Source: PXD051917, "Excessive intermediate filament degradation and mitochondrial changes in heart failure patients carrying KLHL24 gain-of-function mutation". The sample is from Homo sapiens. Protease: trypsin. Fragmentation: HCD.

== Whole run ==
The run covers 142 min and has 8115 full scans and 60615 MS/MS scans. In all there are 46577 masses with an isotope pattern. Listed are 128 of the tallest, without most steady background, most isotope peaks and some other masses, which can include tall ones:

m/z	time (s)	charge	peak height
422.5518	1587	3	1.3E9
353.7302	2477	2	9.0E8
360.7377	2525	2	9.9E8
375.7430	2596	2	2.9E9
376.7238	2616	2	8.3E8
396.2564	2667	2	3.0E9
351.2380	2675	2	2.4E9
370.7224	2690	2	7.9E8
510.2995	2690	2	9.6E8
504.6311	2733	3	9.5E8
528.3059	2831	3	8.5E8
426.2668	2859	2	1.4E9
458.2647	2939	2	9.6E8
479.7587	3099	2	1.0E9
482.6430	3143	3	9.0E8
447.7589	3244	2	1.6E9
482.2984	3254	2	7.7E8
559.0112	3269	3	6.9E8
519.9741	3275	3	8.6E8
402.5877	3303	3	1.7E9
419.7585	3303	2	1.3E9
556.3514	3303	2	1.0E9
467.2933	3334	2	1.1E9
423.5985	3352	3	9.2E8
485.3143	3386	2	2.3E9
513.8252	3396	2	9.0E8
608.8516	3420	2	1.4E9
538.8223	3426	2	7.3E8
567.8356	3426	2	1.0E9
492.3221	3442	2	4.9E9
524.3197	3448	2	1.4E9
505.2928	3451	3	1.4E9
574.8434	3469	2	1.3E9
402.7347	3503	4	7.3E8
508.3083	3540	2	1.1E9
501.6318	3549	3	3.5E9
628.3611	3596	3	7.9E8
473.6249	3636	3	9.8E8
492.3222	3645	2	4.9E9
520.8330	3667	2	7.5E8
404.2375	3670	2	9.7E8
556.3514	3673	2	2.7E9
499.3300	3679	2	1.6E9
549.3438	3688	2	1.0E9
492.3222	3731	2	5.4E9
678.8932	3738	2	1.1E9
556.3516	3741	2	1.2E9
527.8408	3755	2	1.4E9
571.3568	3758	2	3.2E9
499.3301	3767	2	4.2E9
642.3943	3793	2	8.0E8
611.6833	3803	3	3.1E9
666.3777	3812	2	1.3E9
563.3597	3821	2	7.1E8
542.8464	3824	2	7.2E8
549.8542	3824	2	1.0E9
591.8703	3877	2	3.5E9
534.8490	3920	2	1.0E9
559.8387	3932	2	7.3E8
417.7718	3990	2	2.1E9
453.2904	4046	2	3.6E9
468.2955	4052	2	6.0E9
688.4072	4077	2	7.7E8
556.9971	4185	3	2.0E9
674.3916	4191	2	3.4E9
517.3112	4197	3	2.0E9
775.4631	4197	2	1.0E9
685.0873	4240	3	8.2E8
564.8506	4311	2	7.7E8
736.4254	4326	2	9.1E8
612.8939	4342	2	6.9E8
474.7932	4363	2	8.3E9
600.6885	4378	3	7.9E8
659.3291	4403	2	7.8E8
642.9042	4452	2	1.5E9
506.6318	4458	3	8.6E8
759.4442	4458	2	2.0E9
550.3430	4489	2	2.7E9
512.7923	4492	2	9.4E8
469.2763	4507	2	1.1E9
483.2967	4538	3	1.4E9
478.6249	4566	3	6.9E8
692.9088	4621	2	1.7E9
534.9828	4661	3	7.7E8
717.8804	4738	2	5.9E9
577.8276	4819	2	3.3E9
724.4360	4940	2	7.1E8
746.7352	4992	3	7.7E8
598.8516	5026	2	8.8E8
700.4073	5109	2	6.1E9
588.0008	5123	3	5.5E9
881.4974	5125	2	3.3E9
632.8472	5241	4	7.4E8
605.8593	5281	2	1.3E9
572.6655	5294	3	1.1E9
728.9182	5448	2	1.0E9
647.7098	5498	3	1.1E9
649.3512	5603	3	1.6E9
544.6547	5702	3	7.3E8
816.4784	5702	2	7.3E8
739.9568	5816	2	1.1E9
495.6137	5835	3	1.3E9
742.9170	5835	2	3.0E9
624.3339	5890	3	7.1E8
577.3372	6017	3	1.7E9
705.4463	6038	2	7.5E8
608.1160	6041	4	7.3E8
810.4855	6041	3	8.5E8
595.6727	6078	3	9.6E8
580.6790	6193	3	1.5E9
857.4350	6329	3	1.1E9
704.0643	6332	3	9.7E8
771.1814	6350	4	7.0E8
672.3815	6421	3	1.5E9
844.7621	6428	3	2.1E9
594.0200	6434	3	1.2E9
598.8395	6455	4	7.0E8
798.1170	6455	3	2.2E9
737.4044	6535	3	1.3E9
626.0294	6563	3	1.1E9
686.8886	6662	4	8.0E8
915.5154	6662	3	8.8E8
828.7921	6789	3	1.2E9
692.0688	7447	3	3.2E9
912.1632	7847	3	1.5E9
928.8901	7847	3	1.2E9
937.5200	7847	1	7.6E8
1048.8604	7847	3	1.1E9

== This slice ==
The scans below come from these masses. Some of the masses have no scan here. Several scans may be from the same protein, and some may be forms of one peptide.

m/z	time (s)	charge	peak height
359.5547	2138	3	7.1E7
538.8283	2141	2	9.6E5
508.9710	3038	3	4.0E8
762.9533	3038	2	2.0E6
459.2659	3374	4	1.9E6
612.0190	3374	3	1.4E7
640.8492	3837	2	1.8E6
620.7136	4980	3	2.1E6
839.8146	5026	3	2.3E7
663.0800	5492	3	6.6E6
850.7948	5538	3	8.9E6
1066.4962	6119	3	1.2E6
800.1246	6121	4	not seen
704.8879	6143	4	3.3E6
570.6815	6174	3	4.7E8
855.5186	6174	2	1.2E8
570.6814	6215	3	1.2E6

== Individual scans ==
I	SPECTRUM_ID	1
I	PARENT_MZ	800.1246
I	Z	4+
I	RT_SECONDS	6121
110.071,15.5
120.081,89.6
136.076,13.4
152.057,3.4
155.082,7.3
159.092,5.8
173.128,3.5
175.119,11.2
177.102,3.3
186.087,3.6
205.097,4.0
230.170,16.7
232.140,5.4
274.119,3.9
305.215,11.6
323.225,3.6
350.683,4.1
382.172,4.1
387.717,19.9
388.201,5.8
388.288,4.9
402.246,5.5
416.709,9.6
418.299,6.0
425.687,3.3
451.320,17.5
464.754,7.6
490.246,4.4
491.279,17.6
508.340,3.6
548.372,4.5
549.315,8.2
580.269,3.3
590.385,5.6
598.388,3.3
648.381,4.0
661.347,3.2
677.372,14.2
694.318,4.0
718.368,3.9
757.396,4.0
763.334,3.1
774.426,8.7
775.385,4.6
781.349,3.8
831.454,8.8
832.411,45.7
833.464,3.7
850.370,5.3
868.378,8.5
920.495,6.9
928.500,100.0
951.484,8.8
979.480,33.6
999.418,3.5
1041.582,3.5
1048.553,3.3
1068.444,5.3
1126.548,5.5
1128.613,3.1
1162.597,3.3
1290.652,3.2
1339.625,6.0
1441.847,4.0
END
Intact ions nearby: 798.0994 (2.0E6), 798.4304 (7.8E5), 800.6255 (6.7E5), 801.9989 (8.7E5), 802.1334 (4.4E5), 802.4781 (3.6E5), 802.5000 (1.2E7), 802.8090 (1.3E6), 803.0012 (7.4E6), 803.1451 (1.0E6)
Labelled peaks: 175.119 = y1, 232.140 = y2, 402.246 = y4, 549.315 = y5, 648.381 = y6, 833.464 = y8, 920.495 = y9, 1048.553 = y10, 1162.597 = y11, 1290.652 = y13, 580.269 = b2, 694.318 = b3, 781.349 = b4, 868.378 = b5, 999.418 = b6, 763.334 = b4-H2O, 850.370 = b5-H2O, 1068.444 = b7-H2O, 120.081 = imm F, 136.076 = imm Y, 305.215 = cleaved tag
Peptide: [TMTpro]-C[Carbamidomethyl]DNSSMSLQMGYTQGANQSGQVFGLGR
Posterior probability: 99%
Source protein: Calponin-2 (CNN2, Q99439)

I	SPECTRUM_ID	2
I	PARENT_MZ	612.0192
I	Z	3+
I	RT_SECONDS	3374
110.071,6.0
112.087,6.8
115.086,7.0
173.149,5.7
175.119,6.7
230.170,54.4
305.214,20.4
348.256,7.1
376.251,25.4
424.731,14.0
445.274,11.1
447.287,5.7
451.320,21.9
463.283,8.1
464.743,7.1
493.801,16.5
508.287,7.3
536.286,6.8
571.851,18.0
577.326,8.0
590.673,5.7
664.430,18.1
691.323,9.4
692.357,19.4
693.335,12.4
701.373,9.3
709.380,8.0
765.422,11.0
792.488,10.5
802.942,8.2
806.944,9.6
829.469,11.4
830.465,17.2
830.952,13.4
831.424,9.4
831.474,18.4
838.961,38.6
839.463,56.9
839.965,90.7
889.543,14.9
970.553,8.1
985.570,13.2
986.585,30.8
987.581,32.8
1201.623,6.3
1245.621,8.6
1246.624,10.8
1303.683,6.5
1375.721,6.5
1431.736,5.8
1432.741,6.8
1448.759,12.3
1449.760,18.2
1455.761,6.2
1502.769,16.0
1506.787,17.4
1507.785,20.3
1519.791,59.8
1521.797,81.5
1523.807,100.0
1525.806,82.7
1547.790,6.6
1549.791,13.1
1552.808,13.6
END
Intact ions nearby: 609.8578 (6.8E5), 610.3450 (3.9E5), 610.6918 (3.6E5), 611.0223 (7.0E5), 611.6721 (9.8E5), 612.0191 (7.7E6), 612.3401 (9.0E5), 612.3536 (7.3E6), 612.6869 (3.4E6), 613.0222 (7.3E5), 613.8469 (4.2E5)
Labelled peaks: 451.320 = y1, 664.430 = y4, 792.488 = y6, 889.543 = y7, 445.274 = y7^2, 986.585 = y8, 493.801 = y8^2, 571.851 = y9^2, 376.251 = b1, 463.283 = b2, 577.326 = b3, 692.357 = b4, 424.731 = b5^2, 831.424 = b5-NH3, 464.743 = b6-NH3^2, 348.256 = a1, 112.087 = imm R-NH3, 305.214 = cleaved tag, 987.581 = y8+i
Peptide: [TMTpro]-ASNDRPPGAGGVK[TMTpro]
Posterior probability: 99%
Source protein: Adenylosuccinate synthetase isozyme 1 (ADSS1, Q8N142)

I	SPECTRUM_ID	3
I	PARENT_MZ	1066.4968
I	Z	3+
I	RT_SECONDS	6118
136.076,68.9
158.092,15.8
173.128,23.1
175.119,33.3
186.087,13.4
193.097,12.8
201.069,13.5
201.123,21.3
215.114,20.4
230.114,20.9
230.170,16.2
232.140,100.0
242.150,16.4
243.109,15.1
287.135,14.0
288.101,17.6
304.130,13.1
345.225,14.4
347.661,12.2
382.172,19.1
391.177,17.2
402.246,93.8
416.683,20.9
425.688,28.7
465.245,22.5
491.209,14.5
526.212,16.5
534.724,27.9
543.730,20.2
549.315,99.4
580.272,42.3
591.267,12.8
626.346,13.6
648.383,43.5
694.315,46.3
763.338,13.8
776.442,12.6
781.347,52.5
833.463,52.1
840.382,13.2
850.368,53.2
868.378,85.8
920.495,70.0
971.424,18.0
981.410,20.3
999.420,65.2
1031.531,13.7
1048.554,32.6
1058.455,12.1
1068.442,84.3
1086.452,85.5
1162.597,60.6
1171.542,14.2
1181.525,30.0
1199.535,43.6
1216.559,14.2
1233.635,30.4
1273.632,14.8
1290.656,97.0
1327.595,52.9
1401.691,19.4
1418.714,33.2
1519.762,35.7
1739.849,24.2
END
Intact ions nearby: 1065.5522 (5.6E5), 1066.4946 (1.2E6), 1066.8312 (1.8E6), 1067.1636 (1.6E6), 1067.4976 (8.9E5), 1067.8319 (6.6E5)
Same neutral mass as scan 1, at another charge and at about the same time. The peaks in common include that scan's y4, y5, y6, y8, y9, y10, y11 and y13.
Labelled peaks: 175.119 = y1, 232.140 = y2, 345.225 = y3, 402.246 = y4, 549.315 = y5, 648.383 = y6, 776.442 = y7, 833.463 = y8, 920.495 = y9, 1048.554 = y10, 1162.597 = y11, 1233.635 = y12, 1290.656 = y13, 1418.714 = y14, 1519.762 = y15, 1739.849 = y17, 465.245 = b1, 580.272 = b2, 694.315 = b3, 781.347 = b4, 868.378 = b5, 999.420 = b6, 1086.452 = b7, 1199.535 = b8, 1327.595 = b9, 158.092 = y1-NH3, 215.114 = y2-NH3, 1031.531 = y10-NH3, 1273.632 = y13-NH3, 1401.691 = y14-NH3, 763.338 = b4-H2O, 850.368 = b5-H2O, 981.410 = b6-H2O, 1068.442 = b7-H2O, 1181.525 = b8-H2O, 840.382 = a5, 971.424 = a6, 1058.455 = a7, 1171.542 = a8, 173.128 = internal-SL-CO, 186.087 = internal-QG, 201.123 = internal-SL, 230.114 = internal-TQ, 242.150 = internal-LQ, 243.109 = internal-NQ, 287.135 = internal-TQG, 136.076 = imm Y
Peptide: [TMTpro]-C[Carbamidomethyl]DNSSMSLQMGYTQGANQSGQVFGLGR
Posterior probability: 99%
Source protein: Calponin-2 (CNN2, Q99439)

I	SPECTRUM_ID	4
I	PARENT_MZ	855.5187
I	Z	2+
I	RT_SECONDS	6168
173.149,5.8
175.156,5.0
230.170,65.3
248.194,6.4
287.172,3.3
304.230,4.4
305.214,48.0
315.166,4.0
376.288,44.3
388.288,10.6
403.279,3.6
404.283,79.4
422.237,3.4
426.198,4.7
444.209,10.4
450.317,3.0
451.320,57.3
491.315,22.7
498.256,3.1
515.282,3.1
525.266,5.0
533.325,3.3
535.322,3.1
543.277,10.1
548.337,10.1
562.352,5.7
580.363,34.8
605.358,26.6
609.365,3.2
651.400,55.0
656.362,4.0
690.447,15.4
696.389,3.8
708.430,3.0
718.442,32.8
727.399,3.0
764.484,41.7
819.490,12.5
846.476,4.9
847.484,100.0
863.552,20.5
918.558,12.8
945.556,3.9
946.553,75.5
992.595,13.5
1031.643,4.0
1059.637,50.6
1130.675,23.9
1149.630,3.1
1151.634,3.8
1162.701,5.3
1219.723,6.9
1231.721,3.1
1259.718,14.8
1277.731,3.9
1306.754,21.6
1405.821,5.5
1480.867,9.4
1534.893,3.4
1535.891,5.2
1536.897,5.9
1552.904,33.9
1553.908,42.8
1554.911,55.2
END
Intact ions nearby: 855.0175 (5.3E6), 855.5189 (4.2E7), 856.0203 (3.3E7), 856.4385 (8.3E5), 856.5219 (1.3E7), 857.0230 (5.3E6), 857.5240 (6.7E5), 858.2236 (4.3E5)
Labelled peaks: 451.320 = y1, 580.363 = y2, 651.400 = y3, 764.484 = y4, 863.552 = y5, 992.595 = y6, 1162.701 = y8, 1219.723 = y9, 1306.754 = y10, 404.283 = b1, 491.315 = b2, 548.337 = b3, 605.358 = b4, 718.442 = b5, 847.484 = b6, 946.553 = b7, 1059.637 = b8, 1130.675 = b9, 1259.718 = b10, 562.352 = y2-H2O, 376.288 = a1, 690.447 = a5, 819.490 = a6, 918.558 = a7, 1031.643 = a8, 1231.721 = a10, 315.166 = internal-SGGL, 305.214 = cleaved tag
Peptide: [TMTpro]-VSGGLEVLAEK[TMTpro]
Posterior probability: 99%
Source protein: Acidic leucine-rich nuclear phosphoprotein 32 family member A (ANP32A, P39687) (or a close relative)

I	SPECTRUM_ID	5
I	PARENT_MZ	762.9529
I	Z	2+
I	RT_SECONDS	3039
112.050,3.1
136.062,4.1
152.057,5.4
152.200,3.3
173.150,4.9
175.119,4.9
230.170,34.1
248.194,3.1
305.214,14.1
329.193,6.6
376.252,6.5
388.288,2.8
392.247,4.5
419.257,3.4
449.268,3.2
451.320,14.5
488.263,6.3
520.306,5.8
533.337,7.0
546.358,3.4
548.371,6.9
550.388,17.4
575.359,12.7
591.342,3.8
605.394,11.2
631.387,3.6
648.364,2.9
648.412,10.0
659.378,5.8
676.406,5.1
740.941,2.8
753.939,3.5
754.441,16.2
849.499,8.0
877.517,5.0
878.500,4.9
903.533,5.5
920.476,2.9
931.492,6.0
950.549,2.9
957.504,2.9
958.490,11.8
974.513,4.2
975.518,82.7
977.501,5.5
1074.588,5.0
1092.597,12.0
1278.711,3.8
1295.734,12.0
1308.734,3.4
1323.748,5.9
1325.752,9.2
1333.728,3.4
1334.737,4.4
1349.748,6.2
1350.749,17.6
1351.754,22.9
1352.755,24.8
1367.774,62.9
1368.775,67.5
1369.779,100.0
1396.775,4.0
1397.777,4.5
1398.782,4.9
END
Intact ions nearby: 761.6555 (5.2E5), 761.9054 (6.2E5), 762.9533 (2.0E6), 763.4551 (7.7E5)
Labelled peaks: 451.320 = y1, 550.388 = y2, 849.499 = y5, 950.549 = y6, 419.257 = b1, 575.359 = b2, 676.406 = b3, 975.518 = b6, 488.263 = b6^2, 1074.588 = b7, 659.378 = b3-NH3, 957.504 = b6-H2O, 958.490 = b6-NH3, 648.412 = a3, 754.441 = p-NH3^2, 305.214 = cleaved tag
Peptide: [TMTpro]-NRTPSDVK[TMTpro]
Posterior probability: 95%
Source protein: Acidic leucine-rich nuclear phosphoprotein 32 family member A (ANP32A, P39687) (or a close relative)

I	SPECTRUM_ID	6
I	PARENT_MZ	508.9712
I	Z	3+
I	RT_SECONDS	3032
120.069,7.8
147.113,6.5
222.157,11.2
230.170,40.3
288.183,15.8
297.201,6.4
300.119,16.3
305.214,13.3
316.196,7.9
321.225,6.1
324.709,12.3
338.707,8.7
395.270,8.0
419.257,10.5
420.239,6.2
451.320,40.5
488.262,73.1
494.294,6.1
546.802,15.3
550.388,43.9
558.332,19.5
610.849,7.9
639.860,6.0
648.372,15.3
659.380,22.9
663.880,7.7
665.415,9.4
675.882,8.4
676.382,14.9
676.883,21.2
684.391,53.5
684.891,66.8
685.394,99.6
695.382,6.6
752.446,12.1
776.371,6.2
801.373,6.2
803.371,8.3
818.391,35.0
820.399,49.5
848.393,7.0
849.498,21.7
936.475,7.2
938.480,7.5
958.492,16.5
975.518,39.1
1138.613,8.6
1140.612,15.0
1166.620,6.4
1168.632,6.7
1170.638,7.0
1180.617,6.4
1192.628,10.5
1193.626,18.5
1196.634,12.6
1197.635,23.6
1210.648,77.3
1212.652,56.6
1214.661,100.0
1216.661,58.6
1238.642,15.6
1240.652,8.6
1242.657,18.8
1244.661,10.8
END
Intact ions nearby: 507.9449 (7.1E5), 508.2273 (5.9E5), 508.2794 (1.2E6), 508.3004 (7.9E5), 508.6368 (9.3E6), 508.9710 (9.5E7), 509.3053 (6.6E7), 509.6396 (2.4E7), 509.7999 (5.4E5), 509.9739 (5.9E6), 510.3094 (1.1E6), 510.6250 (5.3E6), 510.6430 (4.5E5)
Same neutral mass as scan 5, at another charge and at about the same time. The peaks in common include scan 5's b1, b6, b6^2, y1, y2 and y5.
Labelled peaks: 451.320 = y1, 550.388 = y2, 665.415 = y3, 752.446 = y4, 849.498 = y5, 419.257 = b1, 288.183 = b2^2, 338.707 = b3^2, 975.518 = b6, 488.262 = b6^2, 558.332 = b2-NH3, 659.380 = b3-NH3, 958.492 = b6-NH3, 300.119 = internal-PSD, 305.214 = cleaved tag
Peptide: [TMTpro]-NRTPSDVK[TMTpro]
Posterior probability: 99%
Source protein: Acidic leucine-rich nuclear phosphoprotein 32 family member A (ANP32A, P39687) (or a close relative)

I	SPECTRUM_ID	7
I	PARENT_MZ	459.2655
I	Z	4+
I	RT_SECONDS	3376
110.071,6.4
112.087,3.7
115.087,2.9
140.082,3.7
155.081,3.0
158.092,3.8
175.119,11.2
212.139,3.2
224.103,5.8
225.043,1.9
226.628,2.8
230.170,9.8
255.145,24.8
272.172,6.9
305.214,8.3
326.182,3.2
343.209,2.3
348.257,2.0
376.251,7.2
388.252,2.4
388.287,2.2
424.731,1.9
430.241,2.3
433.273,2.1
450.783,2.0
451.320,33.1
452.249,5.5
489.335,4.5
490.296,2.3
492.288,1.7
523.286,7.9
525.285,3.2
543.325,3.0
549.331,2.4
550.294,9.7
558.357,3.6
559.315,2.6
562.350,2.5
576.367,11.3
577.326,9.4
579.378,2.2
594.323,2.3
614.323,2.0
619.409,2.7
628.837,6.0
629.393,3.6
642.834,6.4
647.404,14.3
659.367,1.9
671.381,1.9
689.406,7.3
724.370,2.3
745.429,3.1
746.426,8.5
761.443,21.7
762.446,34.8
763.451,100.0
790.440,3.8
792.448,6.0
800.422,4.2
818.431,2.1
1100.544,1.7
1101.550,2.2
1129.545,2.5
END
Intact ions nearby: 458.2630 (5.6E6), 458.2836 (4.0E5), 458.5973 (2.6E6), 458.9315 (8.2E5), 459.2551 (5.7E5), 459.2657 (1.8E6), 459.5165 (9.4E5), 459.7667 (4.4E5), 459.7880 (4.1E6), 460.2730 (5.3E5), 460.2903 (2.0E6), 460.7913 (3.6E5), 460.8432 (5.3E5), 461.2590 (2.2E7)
Same neutral mass as scan 2, in a different charge state and at about the same time. Shared peaks include that scan's b1, b3, b5^2 and y1.
Labelled peaks: 451.320 = y1, 376.251 = b1, 577.326 = b3, 424.731 = b5^2, 550.294 = b8^2, 614.323 = b10^2, 642.834 = b11^2, 647.404 = y4-NH3, 559.315 = b3-H2O, 348.257 = a1, 549.331 = a3, 112.087 = imm R-NH3, 305.214 = cleaved tag
Peptide: [TMTpro]-ASNDRPPGAGGVK[TMTpro]
Posterior probability: 99%
Source protein: Adenylosuccinate synthetase isozyme 1 (ADSS1, Q8N142)

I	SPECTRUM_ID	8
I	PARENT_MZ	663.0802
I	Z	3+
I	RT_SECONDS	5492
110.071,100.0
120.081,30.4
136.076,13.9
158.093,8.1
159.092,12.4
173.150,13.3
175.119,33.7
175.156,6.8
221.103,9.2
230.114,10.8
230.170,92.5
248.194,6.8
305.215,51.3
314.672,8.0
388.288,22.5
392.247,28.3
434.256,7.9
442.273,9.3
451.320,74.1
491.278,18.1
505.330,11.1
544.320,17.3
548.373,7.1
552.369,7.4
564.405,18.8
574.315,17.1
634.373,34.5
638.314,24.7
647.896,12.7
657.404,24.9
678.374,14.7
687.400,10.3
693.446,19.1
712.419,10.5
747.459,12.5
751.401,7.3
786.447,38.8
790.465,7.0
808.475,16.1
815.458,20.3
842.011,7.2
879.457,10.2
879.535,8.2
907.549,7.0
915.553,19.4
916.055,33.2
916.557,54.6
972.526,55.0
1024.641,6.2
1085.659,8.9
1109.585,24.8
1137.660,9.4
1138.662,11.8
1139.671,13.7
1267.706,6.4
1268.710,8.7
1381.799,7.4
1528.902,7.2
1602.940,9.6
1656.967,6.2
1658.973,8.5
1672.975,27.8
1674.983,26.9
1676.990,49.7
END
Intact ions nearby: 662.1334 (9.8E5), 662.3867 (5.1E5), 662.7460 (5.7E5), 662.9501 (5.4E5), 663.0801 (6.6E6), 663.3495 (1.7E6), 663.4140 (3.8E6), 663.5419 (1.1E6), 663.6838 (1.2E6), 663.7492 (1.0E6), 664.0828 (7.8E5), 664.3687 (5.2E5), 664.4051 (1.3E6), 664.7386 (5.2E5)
Labelled peaks: 451.320 = y1, 564.405 = y2, 693.446 = y3, 808.475 = y4, 392.247 = b1, 505.330 = b2, 634.373 = b3, 747.459 = b4, 647.896 = b6^2, 712.419 = b7^2, 790.465 = y4-H2O, 657.404 = p-NH3^3, 305.215 = cleaved tag
Peptide: [TMTpro]-SIEIK[TMTpro]DELK[TMTpro]
Posterior probability: 99%
Source protein: UPF0461 protein C5orf24 (C5orf24, Q7Z6I8)
Probably mixed in: [TMTpro]-EGM[Oxidation]LQHWELGQALR (3+), giving 175.119 = y1, 491.278 = b2, 544.320 = y5, 638.314 = b3, 751.401 = b4, 786.447 = y7, 879.457 = b5, 972.526 = y8, 1109.585 = y9

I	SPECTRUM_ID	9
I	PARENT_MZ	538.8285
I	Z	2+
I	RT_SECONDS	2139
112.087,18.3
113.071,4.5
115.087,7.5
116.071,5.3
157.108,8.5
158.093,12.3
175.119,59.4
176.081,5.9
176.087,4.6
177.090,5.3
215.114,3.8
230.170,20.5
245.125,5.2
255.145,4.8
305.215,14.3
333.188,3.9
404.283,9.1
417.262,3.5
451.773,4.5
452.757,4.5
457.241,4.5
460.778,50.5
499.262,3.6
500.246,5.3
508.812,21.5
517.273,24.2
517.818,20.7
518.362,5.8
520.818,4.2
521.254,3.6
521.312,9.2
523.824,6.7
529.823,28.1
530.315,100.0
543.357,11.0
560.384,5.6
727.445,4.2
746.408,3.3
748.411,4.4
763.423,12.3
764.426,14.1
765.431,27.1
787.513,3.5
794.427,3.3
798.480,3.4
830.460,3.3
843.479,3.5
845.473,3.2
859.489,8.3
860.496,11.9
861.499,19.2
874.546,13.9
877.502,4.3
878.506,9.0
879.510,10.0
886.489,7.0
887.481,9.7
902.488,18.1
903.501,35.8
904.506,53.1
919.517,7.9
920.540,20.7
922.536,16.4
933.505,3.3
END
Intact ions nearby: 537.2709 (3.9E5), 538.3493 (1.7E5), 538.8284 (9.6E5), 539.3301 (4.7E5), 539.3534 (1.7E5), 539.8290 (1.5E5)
Labelled peaks: 175.119 = y1, 333.188 = y3, 517.273 = y5, 404.283 = b1, 560.384 = b2, 451.773 = b6^2, 157.108 = y1-H2O, 158.093 = y1-NH3, 245.125 = y2-NH3, 499.262 = y5-H2O, 500.246 = y5-NH3, 543.357 = b2-NH3, 727.445 = b4-NH3, 798.480 = b5-NH3, 529.823 = p-H2O^2, 530.315 = p-NH3^2, 112.087 = imm R-NH3, 305.215 = cleaved tag
Peptide: [TMTpro]-VRPSASR
Posterior probability: 80%
Source protein: Palladin (PALLD, Q8WX93), if the peptide is right

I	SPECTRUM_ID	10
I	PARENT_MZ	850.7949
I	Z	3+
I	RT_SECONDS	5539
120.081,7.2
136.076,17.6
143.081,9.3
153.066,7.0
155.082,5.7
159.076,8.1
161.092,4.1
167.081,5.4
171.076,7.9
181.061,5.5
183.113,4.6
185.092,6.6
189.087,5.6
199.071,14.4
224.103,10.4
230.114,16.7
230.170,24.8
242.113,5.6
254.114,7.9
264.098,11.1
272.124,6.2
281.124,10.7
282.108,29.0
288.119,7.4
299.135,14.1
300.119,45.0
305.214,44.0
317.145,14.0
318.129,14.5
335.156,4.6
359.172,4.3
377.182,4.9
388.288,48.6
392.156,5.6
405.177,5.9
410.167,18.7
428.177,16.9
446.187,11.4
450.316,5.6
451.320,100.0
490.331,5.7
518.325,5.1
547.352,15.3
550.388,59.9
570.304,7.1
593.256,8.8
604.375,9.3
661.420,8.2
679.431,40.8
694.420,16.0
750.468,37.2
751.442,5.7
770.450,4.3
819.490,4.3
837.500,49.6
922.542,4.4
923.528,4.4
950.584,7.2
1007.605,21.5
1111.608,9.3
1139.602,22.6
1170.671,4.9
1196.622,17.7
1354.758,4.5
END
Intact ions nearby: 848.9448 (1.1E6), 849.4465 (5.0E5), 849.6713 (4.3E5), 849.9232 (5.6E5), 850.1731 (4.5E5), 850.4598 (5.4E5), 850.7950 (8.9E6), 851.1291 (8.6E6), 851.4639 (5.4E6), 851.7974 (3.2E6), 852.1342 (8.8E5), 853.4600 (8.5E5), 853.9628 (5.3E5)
Labelled peaks: 451.320 = y1, 550.388 = y2, 679.431 = y3, 750.468 = y4, 837.500 = y5, 950.584 = y6, 1007.605 = y7, 1170.671 = y8, 1354.758 = y10, 922.542 = y12^2, 318.129 = b3, 446.187 = b4, 593.256 = b5, 1139.602 = b7, 570.304 = b7^2, 1196.622 = b8, 661.420 = y3-H2O, 819.490 = y5-H2O, 199.071 = b2-H2O, 300.119 = b3-H2O, 428.177 = b4-H2O, 189.087 = a2, 1111.608 = a7, 155.082 = internal-GP, 159.076 = internal-SA, 167.081 = internal-PS-H2O, 185.092 = internal-PS, 224.103 = internal-GPS-H2O, 230.114 = internal-TQ, 242.113 = internal-GPS, 288.119 = internal-SAE, 299.135 = internal-STQ-H2O, 317.145 = internal-STQ, 359.172 = internal-TQF-H2O, 377.182 = internal-TQF, 405.177 = internal-GPSY, 490.331 = internal-K[TMTpro]G, 547.352 = internal-NK[TMTpro], 604.375 = internal-NK[TMTpro]G, 694.420 = internal-FNK[TMTpro], 751.442 = internal-FNK[TMTpro]G, 120.081 = imm F, 136.076 = imm Y, 305.214 = cleaved tag
Peptide: [Acetyl]-SSTQFNK[TMTpro]GPSYGLSAEVK[TMTpro]
Posterior probability: 99%
Source protein: Calponin-2 (CNN2, Q99439)

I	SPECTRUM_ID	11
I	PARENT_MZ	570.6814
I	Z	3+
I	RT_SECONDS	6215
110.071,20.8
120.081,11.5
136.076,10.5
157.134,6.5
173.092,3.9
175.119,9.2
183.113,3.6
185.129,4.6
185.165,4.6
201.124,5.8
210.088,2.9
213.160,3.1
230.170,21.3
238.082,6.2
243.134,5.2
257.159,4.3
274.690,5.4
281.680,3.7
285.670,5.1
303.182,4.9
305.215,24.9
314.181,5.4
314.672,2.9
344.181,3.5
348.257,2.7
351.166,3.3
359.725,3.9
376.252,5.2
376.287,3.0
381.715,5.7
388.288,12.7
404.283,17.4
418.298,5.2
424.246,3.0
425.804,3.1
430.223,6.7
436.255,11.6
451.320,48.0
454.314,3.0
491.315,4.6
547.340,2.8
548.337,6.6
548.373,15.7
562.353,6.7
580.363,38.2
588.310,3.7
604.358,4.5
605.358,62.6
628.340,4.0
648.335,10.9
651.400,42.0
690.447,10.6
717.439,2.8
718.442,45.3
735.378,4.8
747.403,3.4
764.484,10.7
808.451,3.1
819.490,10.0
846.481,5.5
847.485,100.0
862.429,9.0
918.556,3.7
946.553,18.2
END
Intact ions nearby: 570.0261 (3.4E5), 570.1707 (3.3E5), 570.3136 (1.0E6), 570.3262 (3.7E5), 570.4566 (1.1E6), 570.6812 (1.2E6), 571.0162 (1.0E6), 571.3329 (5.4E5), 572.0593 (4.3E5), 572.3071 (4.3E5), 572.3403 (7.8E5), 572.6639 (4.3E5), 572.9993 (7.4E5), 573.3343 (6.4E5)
Same neutral mass as scan 4, at another charge. Recurring here: scan 4's b4, b5, b6, b7, y1, y2, y3 and y4.
Labelled peaks: 451.320 = y1, 580.363 = y2, 651.400 = y3, 764.484 = y4, 436.255 = y10^3, 404.283 = b1, 491.315 = b2, 548.337 = b3, 605.358 = b4, 718.442 = b5, 847.485 = b6, 946.553 = b7, 562.353 = y2-H2O, 281.680 = y2-H2O^2, 376.287 = a1, 690.447 = a5, 819.490 = a6, 918.556 = a7, 157.134 = internal-LA-CO, 185.129 = internal-LA, 185.165 = internal-VL-CO, 213.160 = internal-VL, 243.134 = internal-LE, 305.215 = cleaved tag
Peptide: [TMTpro]-VSGGLEVLAEK[TMTpro]
Posterior probability: 99%
Source protein: Acidic leucine-rich nuclear phosphoprotein 32 family member A (ANP32A, P39687) (or a close relative)

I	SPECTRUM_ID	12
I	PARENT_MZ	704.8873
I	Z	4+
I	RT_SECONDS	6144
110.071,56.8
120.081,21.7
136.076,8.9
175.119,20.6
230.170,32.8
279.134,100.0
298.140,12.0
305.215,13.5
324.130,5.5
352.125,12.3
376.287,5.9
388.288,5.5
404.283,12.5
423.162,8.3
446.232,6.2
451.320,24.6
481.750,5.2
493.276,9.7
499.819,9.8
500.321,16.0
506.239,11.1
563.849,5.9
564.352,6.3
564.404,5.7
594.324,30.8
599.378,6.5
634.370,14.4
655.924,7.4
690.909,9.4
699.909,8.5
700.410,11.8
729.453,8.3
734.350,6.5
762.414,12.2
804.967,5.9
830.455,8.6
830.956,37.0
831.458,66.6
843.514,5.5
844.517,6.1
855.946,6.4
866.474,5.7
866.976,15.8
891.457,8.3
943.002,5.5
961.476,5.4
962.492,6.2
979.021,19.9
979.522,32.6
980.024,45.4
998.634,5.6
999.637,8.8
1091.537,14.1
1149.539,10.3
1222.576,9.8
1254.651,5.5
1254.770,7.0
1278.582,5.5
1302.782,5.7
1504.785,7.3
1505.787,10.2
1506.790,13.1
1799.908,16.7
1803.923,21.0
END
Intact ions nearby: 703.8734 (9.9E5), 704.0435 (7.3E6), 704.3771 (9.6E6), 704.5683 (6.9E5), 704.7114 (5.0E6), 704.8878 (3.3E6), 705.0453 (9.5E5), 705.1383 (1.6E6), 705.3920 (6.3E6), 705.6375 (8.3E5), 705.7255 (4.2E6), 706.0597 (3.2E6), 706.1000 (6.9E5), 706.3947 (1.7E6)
Labelled peaks: 451.320 = y1, 599.378 = y5^2, 655.924 = y6^2, 729.453 = y7^2, 493.276 = b2, 594.324 = b3, 762.414 = b5, 891.457 = b6, 962.492 = b7, 1091.537 = b8, 1222.576 = b9, 298.140 = internal-PAE, 110.071 = imm H, 120.081 = imm F, 305.215 = cleaved tag
Peptide: [TMTpro]-GMTPAEAEMHFLENAK[TMTpro]K[TMTpro]
Posterior probability: 99%
Source protein: Band 4.1-like protein 3 (EPB41L3, Q9Y2J2)
Probably mixed in: [TMTpro]-VK[TMTpro]EGMNIVEAMER (3+), giving 175.119 = y1, 506.239 = y4, 734.350 = y6, 961.476 = y8, 1149.539 = y10, 1278.582 = y11

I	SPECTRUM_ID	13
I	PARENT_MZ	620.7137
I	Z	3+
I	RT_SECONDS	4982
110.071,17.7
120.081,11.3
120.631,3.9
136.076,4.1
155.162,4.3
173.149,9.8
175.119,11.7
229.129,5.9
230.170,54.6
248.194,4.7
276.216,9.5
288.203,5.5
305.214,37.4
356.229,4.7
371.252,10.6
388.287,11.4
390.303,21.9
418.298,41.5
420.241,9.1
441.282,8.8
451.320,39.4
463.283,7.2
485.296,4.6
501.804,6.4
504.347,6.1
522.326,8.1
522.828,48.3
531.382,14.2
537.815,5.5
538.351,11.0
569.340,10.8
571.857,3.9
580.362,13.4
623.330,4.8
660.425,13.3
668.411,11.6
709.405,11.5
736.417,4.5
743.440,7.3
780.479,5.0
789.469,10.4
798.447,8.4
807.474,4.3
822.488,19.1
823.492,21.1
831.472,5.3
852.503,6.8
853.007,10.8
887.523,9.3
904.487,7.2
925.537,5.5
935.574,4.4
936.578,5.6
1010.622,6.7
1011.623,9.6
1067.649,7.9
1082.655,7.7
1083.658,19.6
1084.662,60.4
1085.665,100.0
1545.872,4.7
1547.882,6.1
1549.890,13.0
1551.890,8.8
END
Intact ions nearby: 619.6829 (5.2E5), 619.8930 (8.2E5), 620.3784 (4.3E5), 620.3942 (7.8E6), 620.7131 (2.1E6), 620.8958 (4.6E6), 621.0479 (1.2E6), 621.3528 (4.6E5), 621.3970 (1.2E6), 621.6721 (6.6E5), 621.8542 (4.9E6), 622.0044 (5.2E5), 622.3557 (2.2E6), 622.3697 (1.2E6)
Labelled peaks: 451.320 = y1, 538.351 = y2, 780.479 = y4, 420.241 = b1, 305.214 = cleaved tag
Peptide: [TMTpro]-DIK[TMTpro]DLESK[TMTpro]
Posterior probability: 90%
Source protein: Phosphatidylinositol-3,5-bisphosphate 3-phosphatase MTMR6 (MTMR6, Q9Y217)

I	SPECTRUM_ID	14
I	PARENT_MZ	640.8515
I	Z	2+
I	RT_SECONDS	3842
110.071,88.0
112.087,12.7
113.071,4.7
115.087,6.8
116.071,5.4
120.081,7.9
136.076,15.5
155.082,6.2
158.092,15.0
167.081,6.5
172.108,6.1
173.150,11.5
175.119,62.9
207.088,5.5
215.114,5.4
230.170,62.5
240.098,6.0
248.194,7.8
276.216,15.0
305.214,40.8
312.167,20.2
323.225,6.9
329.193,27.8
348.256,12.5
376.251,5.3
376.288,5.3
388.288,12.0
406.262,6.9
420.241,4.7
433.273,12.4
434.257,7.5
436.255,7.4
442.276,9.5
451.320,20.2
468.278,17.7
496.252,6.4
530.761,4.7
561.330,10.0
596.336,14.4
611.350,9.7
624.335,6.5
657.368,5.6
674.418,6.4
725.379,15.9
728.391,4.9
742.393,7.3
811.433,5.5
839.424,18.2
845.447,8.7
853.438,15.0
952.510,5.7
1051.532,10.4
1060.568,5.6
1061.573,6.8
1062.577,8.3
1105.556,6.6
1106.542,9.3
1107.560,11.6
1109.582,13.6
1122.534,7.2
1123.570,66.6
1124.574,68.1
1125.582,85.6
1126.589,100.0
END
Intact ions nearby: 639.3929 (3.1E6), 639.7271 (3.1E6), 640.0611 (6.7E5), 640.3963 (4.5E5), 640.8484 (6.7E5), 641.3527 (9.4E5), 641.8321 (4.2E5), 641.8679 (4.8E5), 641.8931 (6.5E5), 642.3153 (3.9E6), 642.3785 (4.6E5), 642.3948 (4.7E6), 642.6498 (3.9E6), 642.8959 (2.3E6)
Labelled peaks: 175.119 = y1, 329.193 = y3, 442.276 = y4, 657.368 = y6, 845.447 = y8, 436.255 = b1, 624.335 = b3, 839.424 = b5, 952.510 = b6, 158.092 = y1-NH3, 215.114 = y2-NH3, 312.167 = y3-NH3, 596.336 = a3, 811.433 = a5, 112.087 = imm R-NH3, 305.214 = cleaved tag
Peptide: [TMTpro]-MSTSQIPGR
Posterior probability: 99%
Source protein: Casein kinase I isoform delta (CSNK1D, P48730)

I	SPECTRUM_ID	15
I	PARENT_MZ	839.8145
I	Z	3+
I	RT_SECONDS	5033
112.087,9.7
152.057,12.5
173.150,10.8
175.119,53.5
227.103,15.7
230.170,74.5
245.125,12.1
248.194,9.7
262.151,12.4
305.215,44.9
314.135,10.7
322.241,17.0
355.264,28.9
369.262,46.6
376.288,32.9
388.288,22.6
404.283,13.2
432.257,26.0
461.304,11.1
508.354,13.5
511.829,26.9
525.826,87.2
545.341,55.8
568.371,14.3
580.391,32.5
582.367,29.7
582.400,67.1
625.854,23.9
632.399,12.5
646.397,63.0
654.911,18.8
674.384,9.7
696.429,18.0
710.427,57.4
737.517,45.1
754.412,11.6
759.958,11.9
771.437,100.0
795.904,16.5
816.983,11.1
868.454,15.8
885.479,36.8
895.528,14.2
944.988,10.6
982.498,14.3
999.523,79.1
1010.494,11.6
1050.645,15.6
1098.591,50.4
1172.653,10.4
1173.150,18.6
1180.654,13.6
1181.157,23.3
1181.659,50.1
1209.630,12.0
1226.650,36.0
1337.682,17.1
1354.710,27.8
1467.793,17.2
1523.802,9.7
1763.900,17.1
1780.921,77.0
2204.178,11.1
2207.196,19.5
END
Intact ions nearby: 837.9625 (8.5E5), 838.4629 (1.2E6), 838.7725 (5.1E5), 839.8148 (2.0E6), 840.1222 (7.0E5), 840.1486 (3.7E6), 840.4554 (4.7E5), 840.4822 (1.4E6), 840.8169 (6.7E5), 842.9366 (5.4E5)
Labelled peaks: 175.119 = y1, 262.151 = y2, 432.257 = y4, 545.341 = y5, 674.384 = y6, 771.437 = y7, 885.479 = y8, 999.523 = y9, 1098.591 = y10, 1226.650 = y11, 1354.710 = y12, 1467.793 = y13, 1780.921 = y16, 737.517 = b1, 369.262 = b1^2, 461.304 = b3^2, 1050.645 = b4, 525.826 = b4^2, 582.367 = b5^2, 646.397 = b6^2, 710.427 = b7^2, 759.958 = b8^2, 816.983 = b9^2, 245.125 = y2-NH3, 754.412 = y7-NH3, 868.454 = y8-NH3, 982.498 = y9-NH3, 1209.630 = y11-NH3, 1337.682 = y12-NH3, 1763.900 = y16-NH3, 227.103 = internal-PE, 314.135 = internal-PSE, 112.087 = imm R-NH3, 305.215 = cleaved tag
Peptide: [TMTpro]-K[TMTpro]PSEIQQVNNPELGLSR
Posterior probability: 99%
Source protein: Palladin (PALLD, Q8WX93)

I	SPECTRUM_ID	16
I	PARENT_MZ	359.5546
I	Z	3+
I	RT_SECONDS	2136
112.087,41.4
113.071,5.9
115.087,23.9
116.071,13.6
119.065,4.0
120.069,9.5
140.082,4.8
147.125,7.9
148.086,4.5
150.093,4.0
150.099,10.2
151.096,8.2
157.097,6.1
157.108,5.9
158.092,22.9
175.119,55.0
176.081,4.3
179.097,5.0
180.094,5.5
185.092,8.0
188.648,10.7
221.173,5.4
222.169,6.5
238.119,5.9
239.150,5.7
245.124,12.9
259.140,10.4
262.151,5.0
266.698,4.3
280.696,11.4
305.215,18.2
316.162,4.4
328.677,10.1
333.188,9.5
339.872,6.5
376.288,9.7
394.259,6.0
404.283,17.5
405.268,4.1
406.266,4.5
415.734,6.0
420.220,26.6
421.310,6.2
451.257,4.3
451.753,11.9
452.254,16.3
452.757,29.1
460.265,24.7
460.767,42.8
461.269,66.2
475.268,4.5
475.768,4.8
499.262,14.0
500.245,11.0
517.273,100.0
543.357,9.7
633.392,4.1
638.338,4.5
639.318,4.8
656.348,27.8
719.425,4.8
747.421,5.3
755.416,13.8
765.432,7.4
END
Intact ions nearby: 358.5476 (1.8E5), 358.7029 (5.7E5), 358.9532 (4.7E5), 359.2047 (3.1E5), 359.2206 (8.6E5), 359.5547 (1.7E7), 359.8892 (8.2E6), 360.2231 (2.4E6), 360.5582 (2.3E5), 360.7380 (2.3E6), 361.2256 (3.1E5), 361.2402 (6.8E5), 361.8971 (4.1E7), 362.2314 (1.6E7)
Labelled peaks: 175.119 = y1, 262.151 = y2, 333.188 = y3, 420.220 = y4, 517.273 = y5, 259.140 = y5^2, 404.283 = b1, 280.696 = b2^2, 157.108 = y1-H2O, 158.092 = y1-NH3, 245.124 = y2-NH3, 316.162 = y3-NH3, 499.262 = y5-H2O, 500.245 = y5-NH3, 656.348 = y6-NH3, 328.677 = y6-NH3^2, 543.357 = b2-NH3, 376.288 = a1, 157.097 = internal-PS-CO, 185.092 = internal-PS, 112.087 = imm R-NH3, 305.215 = cleaved tag
Peptide: [TMTpro]-VRPSASR
Posterior probability: 99%
Source protein: Palladin (PALLD, Q8WX93)

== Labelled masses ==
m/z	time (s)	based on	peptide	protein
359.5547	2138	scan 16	[TMTpro]-VRPSASR	PALLD
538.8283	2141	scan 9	[TMTpro]-VRPSASR (uncertain)	PALLD, if the peptide is right
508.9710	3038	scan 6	[TMTpro]-NRTPSDVK[TMTpro]	ANP32A (or a close relative)
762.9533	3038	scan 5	[TMTpro]-NRTPSDVK[TMTpro]	ANP32A (or a close relative)
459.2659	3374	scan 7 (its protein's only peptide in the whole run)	[TMTpro]-ASNDRPPGAGGVK[TMTpro]	ADSS1 (rests on one peptide)
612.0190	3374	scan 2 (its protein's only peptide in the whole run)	[TMTpro]-ASNDRPPGAGGVK[TMTpro]	ADSS1 (rests on one peptide)
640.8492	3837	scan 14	[TMTpro]-MSTSQIPGR	CSNK1D
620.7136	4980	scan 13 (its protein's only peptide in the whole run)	[TMTpro]-DIK[TMTpro]DLESK[TMTpro]	MTMR6 (rests on one peptide)
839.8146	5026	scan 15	[TMTpro]-K[TMTpro]PSEIQQVNNPELGLSR	PALLD
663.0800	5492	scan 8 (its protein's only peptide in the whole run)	[TMTpro]-SIEIK[TMTpro]DELK[TMTpro]	C5orf24 (rests on one peptide)
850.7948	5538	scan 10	[Acetyl]-SSTQFNK[TMTpro]GPSYGLSAEVK[TMTpro]	CNN2
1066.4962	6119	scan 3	[TMTpro]-C[Carbamidomethyl]DNSSMSLQMGYTQGANQSGQVFGLGR	CNN2
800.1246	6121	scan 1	[TMTpro]-C[Carbamidomethyl]DNSSMSLQMGYTQGANQSGQVFGLGR	CNN2
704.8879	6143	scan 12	[TMTpro]-GMTPAEAEMHFLENAK[TMTpro]K[TMTpro]	EPB41L3
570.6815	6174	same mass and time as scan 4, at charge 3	[TMTpro]-VSGGLEVLAEK[TMTpro]	ANP32A (or a close relative)
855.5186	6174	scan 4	[TMTpro]-VSGGLEVLAEK[TMTpro]	ANP32A (or a close relative)
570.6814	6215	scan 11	[TMTpro]-VSGGLEVLAEK[TMTpro]	ANP32A (or a close relative)

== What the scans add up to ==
- Scans 1, 3 and 10: 2 peptides of Calponin-2 (CNN2, Q99439). These scans cover residues 2-19 and 240-266 of its 309 residues.
- Scans 4, 5, 6 and 11: 2 peptides of Acidic leucine-rich nuclear phosphoprotein 32 family member A (ANP32A, P39687). These scans cover residues 13-20 and 76-86 of its 249 residues. Each could also come from a close relative.
- Scans 15 and 16: 2 peptides of Palladin (PALLD, Q8WX93). These scans cover residues 580-596 and 1341-1347 of its 1383 residues. Scan 9 may belong here too.